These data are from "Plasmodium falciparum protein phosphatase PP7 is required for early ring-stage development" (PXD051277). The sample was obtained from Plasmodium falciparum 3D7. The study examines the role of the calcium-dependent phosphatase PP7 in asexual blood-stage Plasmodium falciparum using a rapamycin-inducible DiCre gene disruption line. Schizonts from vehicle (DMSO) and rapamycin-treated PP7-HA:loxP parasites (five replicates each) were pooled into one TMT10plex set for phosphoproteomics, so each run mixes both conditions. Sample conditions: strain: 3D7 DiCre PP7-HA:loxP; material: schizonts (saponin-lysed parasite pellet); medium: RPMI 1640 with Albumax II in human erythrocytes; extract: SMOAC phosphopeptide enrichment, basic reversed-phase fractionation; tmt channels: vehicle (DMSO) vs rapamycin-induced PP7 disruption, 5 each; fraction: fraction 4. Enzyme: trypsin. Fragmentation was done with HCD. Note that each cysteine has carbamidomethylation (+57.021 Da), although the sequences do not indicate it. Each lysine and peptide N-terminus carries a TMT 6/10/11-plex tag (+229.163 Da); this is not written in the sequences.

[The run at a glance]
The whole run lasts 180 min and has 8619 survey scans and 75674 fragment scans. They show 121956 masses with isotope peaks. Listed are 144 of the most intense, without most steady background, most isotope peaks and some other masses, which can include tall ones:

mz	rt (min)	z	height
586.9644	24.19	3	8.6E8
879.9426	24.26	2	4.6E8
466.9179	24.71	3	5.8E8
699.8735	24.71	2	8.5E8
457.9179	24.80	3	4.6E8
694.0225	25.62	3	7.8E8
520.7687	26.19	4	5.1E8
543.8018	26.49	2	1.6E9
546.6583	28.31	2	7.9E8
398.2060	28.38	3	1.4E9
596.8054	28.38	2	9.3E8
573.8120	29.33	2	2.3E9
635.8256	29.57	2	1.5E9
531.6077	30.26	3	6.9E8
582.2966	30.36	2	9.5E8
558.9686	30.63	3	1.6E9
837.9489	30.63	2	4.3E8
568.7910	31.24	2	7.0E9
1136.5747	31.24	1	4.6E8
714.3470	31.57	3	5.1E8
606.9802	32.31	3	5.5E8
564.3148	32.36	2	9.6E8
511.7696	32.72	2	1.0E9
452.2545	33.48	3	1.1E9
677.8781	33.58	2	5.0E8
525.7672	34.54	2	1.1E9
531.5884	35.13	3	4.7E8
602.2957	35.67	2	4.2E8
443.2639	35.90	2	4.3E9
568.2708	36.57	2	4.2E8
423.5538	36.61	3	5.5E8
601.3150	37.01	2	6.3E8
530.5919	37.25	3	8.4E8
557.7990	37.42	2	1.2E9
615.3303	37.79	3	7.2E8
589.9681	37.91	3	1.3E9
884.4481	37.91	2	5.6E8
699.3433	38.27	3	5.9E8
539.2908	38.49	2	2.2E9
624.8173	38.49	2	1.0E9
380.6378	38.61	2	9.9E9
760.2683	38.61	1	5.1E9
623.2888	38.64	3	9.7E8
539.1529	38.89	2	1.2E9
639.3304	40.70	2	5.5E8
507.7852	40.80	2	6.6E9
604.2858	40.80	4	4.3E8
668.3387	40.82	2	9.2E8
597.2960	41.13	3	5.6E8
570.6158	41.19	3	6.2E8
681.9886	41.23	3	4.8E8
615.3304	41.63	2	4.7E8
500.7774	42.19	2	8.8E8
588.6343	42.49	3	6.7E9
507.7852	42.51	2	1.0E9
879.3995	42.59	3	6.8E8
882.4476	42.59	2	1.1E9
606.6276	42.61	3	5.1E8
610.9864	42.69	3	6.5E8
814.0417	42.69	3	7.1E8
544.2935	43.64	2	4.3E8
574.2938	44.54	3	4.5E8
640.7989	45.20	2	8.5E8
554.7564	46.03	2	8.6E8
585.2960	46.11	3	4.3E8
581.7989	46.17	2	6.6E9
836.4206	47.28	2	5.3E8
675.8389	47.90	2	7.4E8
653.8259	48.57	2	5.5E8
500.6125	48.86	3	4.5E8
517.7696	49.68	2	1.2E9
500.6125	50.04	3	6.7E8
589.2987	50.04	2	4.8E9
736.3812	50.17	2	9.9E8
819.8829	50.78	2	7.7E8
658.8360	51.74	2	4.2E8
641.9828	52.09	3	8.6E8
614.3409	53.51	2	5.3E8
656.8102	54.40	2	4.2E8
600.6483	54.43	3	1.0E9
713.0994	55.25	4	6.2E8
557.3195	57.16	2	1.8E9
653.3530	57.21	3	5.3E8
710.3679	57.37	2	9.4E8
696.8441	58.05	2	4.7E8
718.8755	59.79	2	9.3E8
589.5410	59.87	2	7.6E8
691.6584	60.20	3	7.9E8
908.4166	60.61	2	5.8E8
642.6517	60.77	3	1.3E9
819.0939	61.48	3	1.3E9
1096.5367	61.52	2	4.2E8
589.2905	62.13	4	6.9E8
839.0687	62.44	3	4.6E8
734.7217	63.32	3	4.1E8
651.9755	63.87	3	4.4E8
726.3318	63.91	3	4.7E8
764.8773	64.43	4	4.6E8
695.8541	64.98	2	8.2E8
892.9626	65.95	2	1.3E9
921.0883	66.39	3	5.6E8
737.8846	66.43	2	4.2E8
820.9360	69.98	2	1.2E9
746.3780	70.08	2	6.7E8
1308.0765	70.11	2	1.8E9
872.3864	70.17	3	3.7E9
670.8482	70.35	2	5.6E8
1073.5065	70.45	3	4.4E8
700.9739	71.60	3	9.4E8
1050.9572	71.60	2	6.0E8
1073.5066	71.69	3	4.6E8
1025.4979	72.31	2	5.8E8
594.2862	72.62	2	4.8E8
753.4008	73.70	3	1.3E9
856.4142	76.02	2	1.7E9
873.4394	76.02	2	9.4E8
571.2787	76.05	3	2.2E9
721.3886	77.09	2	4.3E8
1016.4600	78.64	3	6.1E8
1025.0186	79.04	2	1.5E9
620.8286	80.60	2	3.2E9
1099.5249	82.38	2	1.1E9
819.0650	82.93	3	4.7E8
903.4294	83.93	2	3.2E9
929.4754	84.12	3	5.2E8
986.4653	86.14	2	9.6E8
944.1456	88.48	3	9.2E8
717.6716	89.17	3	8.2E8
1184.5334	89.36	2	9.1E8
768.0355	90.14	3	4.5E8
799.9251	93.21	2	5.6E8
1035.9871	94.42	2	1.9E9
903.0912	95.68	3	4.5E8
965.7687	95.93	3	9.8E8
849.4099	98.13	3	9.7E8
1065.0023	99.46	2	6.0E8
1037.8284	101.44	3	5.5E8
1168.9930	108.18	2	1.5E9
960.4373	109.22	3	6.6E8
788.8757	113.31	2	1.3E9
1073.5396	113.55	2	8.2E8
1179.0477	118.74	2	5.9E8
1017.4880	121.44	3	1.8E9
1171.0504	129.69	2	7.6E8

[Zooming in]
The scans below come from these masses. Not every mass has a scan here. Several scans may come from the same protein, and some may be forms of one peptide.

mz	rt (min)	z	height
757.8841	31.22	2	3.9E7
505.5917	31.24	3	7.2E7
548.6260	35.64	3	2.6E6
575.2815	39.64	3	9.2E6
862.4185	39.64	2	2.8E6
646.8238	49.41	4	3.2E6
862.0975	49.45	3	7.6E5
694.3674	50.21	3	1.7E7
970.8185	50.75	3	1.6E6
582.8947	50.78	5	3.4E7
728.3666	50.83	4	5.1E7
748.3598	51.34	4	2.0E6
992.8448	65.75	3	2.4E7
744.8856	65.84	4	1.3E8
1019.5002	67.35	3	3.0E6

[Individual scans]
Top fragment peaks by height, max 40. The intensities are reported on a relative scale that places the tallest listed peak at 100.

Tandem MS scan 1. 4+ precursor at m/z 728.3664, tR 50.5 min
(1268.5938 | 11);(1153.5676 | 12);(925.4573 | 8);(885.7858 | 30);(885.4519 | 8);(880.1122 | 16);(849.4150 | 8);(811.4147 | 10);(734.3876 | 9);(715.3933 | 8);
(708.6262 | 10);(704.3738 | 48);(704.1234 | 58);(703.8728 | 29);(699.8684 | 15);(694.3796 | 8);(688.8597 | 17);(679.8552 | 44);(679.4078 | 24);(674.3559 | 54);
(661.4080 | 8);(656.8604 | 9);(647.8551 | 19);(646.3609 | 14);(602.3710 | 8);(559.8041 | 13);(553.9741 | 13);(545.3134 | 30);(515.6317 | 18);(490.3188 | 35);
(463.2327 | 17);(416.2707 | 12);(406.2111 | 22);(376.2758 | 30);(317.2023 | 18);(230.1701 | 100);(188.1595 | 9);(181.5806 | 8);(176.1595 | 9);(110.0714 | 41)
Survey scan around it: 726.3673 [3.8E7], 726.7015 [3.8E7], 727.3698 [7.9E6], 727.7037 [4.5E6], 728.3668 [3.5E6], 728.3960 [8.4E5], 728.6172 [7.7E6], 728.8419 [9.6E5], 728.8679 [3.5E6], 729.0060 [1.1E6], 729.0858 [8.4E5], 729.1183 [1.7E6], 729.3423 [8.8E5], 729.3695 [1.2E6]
Candidate: SVEEHNIDDKS(+79.97)LRDEDNK, very high, 99%
Peak labels:
376.2758,y1
490.3188,y2
734.3876,y4
849.4150,y5
559.8041,y7 2+
317.2023,b1
416.2707,b2
545.3134,b3
674.3559,b4
811.4147,b5
406.2111,b5 2+
925.4573,b6
463.2327,b6 2+
1153.5676,b8
1268.5938,b9
646.3609,a4
703.8728,p-H3PO4 4+
110.0714,immonium H
230.1701,tag ion
704.1234,p-H3PO4 4+ 13C
704.3738,p-H3PO4 4+ 13C2

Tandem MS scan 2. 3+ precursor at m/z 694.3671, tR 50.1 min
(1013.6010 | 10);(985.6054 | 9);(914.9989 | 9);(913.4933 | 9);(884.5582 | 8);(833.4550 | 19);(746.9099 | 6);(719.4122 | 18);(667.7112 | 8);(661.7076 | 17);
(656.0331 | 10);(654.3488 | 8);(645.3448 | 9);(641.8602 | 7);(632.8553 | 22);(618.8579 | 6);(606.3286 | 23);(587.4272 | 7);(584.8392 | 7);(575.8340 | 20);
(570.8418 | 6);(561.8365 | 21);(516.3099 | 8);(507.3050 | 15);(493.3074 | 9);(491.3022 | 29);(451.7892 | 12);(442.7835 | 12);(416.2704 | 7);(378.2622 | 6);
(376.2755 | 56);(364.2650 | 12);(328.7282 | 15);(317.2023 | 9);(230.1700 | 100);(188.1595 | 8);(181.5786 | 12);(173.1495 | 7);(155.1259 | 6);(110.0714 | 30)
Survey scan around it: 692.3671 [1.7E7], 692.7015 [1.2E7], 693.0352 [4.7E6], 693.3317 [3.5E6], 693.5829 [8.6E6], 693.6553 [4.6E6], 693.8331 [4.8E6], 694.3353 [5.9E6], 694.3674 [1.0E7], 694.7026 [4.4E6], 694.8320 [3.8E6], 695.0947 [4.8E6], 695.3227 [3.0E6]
Candidate: KS(+79.97)VEEHNIDDK, very high, 99%
Peak labels:
376.2755,y1
491.3022,y2
606.3286,y3
719.4122,y4
833.4550,y5
587.4272,b1
328.7282,b2-H3PO4 2+
378.2622,b3-H3PO4 2+
884.5582,b4-H3PO4
442.7835,b4-H3PO4 2+
1013.6010,b5-H3PO4
507.3050,b5-H3PO4 2+
575.8340,b6-H3PO4 2+
632.8553,b7-H3PO4 2+
746.9099,b9-H3PO4 2+
661.7076,p-H3PO4 3+
110.0714,immonium H
230.1700,tag ion

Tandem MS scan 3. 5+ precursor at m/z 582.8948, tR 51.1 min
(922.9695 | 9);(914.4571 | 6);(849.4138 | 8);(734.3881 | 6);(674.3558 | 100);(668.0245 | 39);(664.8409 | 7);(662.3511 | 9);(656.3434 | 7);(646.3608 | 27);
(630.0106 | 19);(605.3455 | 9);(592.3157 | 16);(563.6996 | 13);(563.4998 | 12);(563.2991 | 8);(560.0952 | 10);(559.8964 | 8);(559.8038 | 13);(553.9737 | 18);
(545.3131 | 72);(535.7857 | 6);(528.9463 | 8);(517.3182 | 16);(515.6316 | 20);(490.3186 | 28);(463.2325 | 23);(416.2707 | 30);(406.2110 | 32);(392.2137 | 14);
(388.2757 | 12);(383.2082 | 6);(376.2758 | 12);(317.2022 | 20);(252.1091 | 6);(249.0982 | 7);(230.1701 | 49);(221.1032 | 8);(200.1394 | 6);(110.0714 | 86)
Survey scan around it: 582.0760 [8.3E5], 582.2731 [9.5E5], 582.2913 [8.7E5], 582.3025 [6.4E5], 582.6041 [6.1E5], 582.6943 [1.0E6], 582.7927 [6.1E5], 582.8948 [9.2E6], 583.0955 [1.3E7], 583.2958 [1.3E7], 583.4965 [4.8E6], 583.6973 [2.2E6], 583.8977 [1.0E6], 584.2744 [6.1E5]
Same neutral mass as scan 1, in a different charge state. The peaks in common include scan 1's b4, b5 2+, b6 2+, y1, y2, y4, y5 and y7 2+.
Candidate: SVEEHNIDDKS(+79.97)LRDEDNK, very high, 99%
Peak labels:
376.2758,y1
490.3186,y2
605.3455,y3
734.3881,y4
849.4138,y5
559.8038,y7 2+
317.2022,b1
416.2707,b2
545.3131,b3
674.3558,b4
406.2110,b5 2+
463.2325,b6 2+
656.3434,b4-H2O
388.2757,a2
517.3182,a3
646.3608,a4
563.2991,p-H3PO4 5+
252.1091,int. HN
110.0714,immonium H
230.1701,tag ion
563.4998,p-H3PO4 5+ 13C
563.6996,p-H3PO4 5+ 13C2

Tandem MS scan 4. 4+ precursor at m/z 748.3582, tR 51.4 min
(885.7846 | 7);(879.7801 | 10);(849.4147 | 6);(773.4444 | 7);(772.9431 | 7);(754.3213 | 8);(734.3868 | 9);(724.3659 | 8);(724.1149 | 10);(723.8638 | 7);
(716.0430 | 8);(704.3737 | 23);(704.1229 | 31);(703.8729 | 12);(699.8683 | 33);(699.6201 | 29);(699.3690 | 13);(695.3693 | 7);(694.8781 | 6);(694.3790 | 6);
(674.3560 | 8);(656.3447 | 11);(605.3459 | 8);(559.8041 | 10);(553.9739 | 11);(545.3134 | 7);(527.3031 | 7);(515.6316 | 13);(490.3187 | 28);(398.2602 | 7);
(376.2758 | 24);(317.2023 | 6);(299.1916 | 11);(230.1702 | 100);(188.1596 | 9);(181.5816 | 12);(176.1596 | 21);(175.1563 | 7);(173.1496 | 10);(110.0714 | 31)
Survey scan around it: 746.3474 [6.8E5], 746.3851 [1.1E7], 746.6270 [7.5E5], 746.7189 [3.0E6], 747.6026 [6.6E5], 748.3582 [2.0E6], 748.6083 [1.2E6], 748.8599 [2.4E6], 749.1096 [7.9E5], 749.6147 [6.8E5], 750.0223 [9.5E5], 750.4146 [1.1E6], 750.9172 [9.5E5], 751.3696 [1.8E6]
Relative to scan 3, the neutral mass is about 79.97 Da heavier. Shared peaks include that scan's y1, y2, y3, y4, y5 and y7 2+. Shifted by that mass: scan 3's b4 to 754.3213.
Candidate: S(+79.97)VEEHNIDDKS(+79.97)LRDEDNK, very high, 99%
Peak labels:
376.2758,y1
490.3187,y2
605.3459,y3
734.3868,y4
849.4147,y5
559.8041,y7 2+
754.3213,b4
772.9431,y9-H3PO4 2+
398.2602,b2-H3PO4
527.3031,b3-H3PO4
656.3447,b4-H3PO4
723.8638,p-H3PO4 4+
110.0714,immonium H
230.1702,tag ion
724.1149,p-H3PO4 4+ 13C
724.3659,p-H3PO4 4+ 13C2
773.4444,y9-H3PO4 2+ 13C

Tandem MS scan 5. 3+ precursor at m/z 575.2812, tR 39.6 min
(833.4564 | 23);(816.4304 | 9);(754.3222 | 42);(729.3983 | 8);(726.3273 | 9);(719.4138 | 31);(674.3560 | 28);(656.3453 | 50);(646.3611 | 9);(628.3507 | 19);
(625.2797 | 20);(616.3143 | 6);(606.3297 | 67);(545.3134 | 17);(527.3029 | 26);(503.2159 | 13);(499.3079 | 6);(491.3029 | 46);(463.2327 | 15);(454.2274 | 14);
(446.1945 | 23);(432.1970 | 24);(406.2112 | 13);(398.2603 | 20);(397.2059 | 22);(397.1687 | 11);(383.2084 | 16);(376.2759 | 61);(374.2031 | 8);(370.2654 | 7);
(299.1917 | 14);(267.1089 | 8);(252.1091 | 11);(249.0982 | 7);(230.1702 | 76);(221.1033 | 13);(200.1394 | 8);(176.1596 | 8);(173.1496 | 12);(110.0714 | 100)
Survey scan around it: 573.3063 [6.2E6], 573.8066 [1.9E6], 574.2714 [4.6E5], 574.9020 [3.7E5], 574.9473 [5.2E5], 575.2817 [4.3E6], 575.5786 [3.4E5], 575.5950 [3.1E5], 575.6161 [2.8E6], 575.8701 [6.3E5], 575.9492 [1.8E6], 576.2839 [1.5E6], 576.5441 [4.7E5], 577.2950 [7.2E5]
Compared with scan 2, this peptide measures about 357.26 Da lighter. Shared peaks include scan 2's y1, y2, y3, y4 and y5.
Candidate: S(+79.97)VEEHNIDDK, very high, 99%
Peak labels:
376.2759,y1
491.3029,y2
606.3297,y3
719.4138,y4
833.4564,y5
397.1687,b1
625.2797,b3
754.3222,b4
446.1945,b5 2+
503.2159,b6 2+
816.4304,y5-NH3
398.2603,b2-H3PO4
527.3029,b3-H3PO4
656.3453,b4-H3PO4
397.2059,b5-H3PO4 2+
454.2274,b6-H3PO4 2+
726.3273,a4
249.0982,int. EH-H2O
252.1091,int. HN
267.1089,int. EH
110.0714,immonium H
230.1702,tag ion

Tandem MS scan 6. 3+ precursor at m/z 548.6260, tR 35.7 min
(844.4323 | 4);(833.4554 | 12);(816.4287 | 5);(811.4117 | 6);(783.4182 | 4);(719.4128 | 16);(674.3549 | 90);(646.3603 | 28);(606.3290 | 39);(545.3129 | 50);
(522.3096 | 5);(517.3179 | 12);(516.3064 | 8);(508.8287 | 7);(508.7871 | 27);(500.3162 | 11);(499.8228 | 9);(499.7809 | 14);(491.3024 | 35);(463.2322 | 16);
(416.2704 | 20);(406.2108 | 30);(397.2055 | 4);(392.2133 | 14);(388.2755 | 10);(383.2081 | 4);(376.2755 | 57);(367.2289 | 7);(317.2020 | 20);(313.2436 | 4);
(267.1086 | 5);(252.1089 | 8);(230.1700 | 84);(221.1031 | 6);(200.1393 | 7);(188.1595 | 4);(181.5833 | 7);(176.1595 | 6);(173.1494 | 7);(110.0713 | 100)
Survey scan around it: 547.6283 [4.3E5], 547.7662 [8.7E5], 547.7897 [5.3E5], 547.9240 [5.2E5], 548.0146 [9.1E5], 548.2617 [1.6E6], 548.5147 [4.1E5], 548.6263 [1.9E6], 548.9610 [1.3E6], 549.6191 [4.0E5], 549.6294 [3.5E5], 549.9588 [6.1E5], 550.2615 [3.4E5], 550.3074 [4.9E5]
Relative to scan 5, the neutral mass is about 79.97 Da lighter. The peaks in common include that scan's y1, y2, y3, y4 and y5. Shifted by that mass, divided by the ion's charge: that scan's b1 to 317.2020, b3 to 545.3129, b4 to 674.3549, b5 2+ to 406.2108, b6 2+ to 463.2322.
Candidate: SVEEHNIDDK, very high, 99%
Peak labels:
376.2755,y1
491.3024,y2
606.3290,y3
719.4128,y4
833.4554,y5
317.2020,b1
416.2704,b2
545.3129,b3
674.3549,b4
811.4117,b5
406.2108,b5 2+
463.2322,b6 2+
816.4287,y5-NH3
397.2055,b5-H2O 2+
388.2755,a2
517.3179,a3
646.3603,a4
783.4182,a5
252.1089,int. HN
267.1086,int. EH
110.0713,immonium H
230.1700,tag ion

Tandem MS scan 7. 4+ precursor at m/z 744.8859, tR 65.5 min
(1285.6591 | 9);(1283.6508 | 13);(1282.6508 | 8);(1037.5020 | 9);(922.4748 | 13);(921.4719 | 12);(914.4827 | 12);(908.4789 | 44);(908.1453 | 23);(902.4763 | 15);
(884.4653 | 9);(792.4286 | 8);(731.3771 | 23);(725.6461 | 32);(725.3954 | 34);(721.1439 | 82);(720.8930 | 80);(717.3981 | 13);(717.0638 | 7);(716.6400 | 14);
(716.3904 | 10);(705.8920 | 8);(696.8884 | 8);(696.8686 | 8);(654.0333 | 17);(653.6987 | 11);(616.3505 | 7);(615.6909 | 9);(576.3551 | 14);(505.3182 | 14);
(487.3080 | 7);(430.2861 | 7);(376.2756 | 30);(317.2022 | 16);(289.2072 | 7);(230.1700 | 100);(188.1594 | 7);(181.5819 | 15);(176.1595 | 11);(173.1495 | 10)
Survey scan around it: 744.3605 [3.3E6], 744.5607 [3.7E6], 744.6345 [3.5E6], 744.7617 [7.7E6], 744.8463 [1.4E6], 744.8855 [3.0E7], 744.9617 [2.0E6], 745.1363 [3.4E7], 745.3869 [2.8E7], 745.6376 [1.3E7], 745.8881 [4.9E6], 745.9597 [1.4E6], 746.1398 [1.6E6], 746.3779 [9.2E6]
Candidate: SLGEDNKS(+79.97)VKDDESEAEK, very high, 98%
Peak labels:
376.2756,y1
505.3182,y2
576.3551,y3
792.4286,y5
921.4719,y6
317.2022,b1
430.2861,b2
487.3080,b3
616.3505,b4
731.3771,b5
289.2072,a1
230.1700,tag ion
922.4748,y6 13C

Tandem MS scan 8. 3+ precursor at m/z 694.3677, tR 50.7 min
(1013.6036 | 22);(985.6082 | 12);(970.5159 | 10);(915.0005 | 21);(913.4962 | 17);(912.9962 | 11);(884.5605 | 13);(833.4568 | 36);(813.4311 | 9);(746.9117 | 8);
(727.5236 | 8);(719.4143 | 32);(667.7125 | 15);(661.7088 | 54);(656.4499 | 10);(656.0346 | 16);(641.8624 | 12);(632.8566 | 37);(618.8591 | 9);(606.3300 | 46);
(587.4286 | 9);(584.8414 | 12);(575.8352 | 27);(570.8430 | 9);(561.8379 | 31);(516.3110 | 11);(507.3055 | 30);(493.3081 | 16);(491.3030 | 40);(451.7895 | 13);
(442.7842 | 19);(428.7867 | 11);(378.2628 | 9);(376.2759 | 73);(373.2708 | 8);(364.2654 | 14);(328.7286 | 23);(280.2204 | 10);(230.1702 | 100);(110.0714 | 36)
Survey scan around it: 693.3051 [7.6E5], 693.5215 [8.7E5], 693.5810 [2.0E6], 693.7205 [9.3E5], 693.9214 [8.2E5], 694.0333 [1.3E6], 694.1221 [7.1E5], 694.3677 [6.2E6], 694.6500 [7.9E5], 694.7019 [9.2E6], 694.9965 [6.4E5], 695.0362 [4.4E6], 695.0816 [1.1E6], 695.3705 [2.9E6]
The same precursor as scan 2. Shared peaks include that scan's b1, y1, y2, y3, y4 and y5.
Candidate: KS(+79.97)VEEHNIDDK, very high, 99%
Peak labels:
376.2759,y1
491.3030,y2
606.3300,y3
719.4143,y4
833.4568,y5
970.5159,y6
587.4286,b1
656.4499,b2-H3PO4
328.7286,b2-H3PO4 2+
378.2628,b3-H3PO4 2+
884.5605,b4-H3PO4
442.7842,b4-H3PO4 2+
1013.6036,b5-H3PO4
507.3055,b5-H3PO4 2+
575.8352,b6-H3PO4 2+
632.8566,b7-H3PO4 2+
746.9117,b9-H3PO4 2+
661.7088,p-H3PO4 3+
110.0714,immonium H
230.1702,tag ion

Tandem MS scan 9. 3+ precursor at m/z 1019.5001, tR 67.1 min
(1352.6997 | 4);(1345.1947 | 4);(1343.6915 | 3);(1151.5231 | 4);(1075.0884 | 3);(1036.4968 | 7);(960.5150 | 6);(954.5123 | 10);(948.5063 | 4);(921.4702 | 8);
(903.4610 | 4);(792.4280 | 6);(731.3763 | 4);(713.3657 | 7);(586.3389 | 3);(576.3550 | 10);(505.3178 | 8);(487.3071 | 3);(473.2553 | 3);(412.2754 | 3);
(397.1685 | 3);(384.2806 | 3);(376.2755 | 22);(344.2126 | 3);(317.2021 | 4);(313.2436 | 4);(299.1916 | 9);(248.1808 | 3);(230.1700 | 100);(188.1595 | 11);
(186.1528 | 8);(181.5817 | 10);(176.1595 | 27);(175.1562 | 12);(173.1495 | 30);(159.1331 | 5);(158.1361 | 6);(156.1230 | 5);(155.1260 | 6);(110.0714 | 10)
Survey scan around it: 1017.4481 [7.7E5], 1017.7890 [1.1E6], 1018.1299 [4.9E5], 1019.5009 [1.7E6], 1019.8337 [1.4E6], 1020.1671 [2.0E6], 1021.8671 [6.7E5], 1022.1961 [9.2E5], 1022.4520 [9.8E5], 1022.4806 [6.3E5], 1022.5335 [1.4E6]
Compared with scan 7, the neutral mass is about 79.96 Da heavier. Shared peaks include that scan's y1, y2, y3, y5 and y6. Shifted by that mass: scan 7's b1 to 397.1685.
Candidate: S(+79.97)LGEDNKS(+79.97)VKDDESEAEK, very high, 99%
Peak labels:
376.2755,y1
505.3178,y2
576.3550,y3
792.4280,y5
921.4702,y6
1036.4968,y7
1151.5231,y8
397.1685,b1
487.3071,y2-H2O
903.4610,y6-H2O
412.2754,b2-H3PO4
713.3657,b5-H3PO4
230.1700,tag ion

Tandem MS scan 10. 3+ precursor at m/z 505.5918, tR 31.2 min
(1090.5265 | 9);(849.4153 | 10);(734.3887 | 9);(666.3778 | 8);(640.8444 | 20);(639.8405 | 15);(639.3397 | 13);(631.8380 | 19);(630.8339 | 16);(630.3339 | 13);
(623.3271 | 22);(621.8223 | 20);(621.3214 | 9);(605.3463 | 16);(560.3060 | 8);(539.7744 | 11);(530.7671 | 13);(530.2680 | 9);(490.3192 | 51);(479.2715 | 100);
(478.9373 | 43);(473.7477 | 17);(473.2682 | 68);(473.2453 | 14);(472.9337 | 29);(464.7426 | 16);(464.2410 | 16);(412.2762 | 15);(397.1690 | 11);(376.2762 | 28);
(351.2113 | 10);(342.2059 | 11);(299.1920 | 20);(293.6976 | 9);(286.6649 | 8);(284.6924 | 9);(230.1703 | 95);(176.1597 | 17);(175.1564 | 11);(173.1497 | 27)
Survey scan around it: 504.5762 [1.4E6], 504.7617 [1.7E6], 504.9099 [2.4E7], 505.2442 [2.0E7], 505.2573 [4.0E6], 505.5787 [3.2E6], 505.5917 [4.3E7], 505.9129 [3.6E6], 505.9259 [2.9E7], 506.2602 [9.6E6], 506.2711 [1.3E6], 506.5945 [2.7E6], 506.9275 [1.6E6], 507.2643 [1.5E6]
Against scan 1, this peptide measures about 1395.68 Da lighter. Shared peaks include scan 1's y1, y2, y4 and y5.
Candidate: S(+79.97)LRDEDNK, very high, 99%
Peak labels:
376.2762,y1
490.3192,y2
605.3463,y3
734.3887,y4
849.4153,y5
397.1690,b1
412.2762,b2-H3PO4
284.6924,b3-H3PO4 2+
342.2059,b4-H3PO4 2+
464.2410,b6-H3PO4 2+
472.9337,p-H3PO4 3+
230.1703,tag ion
464.7426,b6-H3PO4 2+ 13C

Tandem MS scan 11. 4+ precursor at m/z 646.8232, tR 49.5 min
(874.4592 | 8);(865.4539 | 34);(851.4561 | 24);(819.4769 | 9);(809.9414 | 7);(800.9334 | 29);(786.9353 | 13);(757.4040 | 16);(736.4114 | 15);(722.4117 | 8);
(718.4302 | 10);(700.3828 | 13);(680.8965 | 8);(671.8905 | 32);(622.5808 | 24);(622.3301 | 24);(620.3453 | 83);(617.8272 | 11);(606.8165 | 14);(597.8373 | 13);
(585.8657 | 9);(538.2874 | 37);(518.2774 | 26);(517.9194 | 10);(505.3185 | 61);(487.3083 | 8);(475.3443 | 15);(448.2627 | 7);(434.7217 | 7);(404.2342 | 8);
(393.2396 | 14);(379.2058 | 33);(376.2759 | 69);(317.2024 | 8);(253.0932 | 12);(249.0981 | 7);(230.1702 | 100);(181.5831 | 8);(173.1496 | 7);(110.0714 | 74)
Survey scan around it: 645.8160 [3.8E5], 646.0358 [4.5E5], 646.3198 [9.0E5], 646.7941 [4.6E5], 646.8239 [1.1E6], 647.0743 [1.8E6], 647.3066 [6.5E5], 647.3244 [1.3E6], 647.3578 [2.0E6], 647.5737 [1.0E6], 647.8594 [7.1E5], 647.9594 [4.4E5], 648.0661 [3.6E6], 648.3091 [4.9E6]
Candidate: SSNIS(+79.97)IKGDEEEHDEK, very high, 99%
Peak labels:
376.2759,y1
505.3185,y2
620.3453,y3
757.4040,y4
379.2058,y4 2+
317.2024,b1
404.2342,b2
518.2774,b3
487.3083,y2-H2O
434.7217,y5-H2O 2+
700.3828,b5-H3PO4
585.8657,b7-H3PO4 2+
671.8905,b9-H3PO4 2+
736.4114,b10-H3PO4 2+
800.9334,b11-H3PO4 2+
865.4539,b12-H3PO4 2+
622.3301,p-H3PO4 4+
253.0932,int. HD
110.0714,immonium H
230.1702,tag ion
622.5808,p-H3PO4 4+ 13C

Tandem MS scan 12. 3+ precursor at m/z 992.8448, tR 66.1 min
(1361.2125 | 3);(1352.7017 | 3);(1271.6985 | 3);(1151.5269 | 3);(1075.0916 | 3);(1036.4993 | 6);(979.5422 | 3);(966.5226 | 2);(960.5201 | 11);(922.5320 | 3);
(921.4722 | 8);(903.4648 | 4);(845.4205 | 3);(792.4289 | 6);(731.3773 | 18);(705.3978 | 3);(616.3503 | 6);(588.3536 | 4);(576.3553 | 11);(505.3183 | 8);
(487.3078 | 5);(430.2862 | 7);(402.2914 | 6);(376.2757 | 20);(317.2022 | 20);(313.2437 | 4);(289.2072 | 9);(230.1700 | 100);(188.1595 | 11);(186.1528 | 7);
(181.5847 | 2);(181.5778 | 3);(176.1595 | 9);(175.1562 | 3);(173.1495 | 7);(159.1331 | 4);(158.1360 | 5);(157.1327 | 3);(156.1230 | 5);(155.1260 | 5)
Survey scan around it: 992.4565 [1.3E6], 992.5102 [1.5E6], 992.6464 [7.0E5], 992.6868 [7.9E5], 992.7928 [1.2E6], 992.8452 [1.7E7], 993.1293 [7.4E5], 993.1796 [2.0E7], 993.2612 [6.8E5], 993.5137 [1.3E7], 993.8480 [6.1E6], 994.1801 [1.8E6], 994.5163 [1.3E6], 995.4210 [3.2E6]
The same neutral mass as scan 7, in a different charge state. Recurring here: scan 7's b3, b4, b5, y1, y2, y3, y5 and y6.
Candidate: SLGEDNKS(+79.97)VKDDESEAEK, very high, 99%
Peak labels:
376.2757,y1
505.3183,y2
576.3553,y3
705.3978,y4
792.4289,y5
921.4722,y6
1036.4993,y7
1151.5269,y8
317.2022,b1
430.2862,b2
487.3078,b3
616.3503,b4
731.3773,b5
845.4205,b6
903.4648,y6-H2O
1271.6985,b8-H3PO4
979.5422,b12-H3PO4 2+
289.2072,a1
402.2914,a2
588.3536,a4
230.1700,tag ion

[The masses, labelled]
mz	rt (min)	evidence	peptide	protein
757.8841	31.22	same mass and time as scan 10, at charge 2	S(+79.97)LRDEDNK	RNA-binding protein musashi, putative (Q8I2Y5)
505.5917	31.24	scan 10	S(+79.97)LRDEDNK	RNA-binding protein musashi, putative (Q8I2Y5)
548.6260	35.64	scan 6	SVEEHNIDDK	RNA-binding protein musashi, putative (Q8I2Y5)
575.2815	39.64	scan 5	S(+79.97)VEEHNIDDK	RNA-binding protein musashi, putative (Q8I2Y5)
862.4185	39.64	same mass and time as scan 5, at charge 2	S(+79.97)VEEHNIDDK	RNA-binding protein musashi, putative (Q8I2Y5)
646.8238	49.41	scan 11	SSNIS(+79.97)IKGDEEEHDEK	RNA-binding protein musashi, putative (Q8I2Y5)
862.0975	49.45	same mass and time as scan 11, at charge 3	SSNIS(+79.97)IKGDEEEHDEK	RNA-binding protein musashi, putative (Q8I2Y5)
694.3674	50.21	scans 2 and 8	KS(+79.97)VEEHNIDDK	RNA-binding protein musashi, putative (Q8I2Y5)
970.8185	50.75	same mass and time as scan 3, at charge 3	SVEEHNIDDKS(+79.97)LRDEDNK	RNA-binding protein musashi, putative (Q8I2Y5)
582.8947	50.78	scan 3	SVEEHNIDDKS(+79.97)LRDEDNK	RNA-binding protein musashi, putative (Q8I2Y5)
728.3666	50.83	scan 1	SVEEHNIDDKS(+79.97)LRDEDNK	RNA-binding protein musashi, putative (Q8I2Y5)
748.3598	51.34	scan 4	S(+79.97)VEEHNIDDKS(+79.97)LRDEDNK	RNA-binding protein musashi, putative (Q8I2Y5)
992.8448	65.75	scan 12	SLGEDNKS(+79.97)VKDDESEAEK	RNA-binding protein musashi, putative (Q8I2Y5)
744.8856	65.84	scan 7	SLGEDNKS(+79.97)VKDDESEAEK	RNA-binding protein musashi, putative (Q8I2Y5)
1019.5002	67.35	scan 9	S(+79.97)LGEDNKS(+79.97)VKDDESEAEK	RNA-binding protein musashi, putative (Q8I2Y5)

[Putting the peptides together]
- Scans 1, 2, 3, 4, 5, 6, 7, 8, 9, 10, 11 and 12: 6 peptides of RNA-binding protein musashi, putative (PF3D7_0916700, Q8I2Y5). These scans cover residues 23-41 and 66-99 of its 388 residues.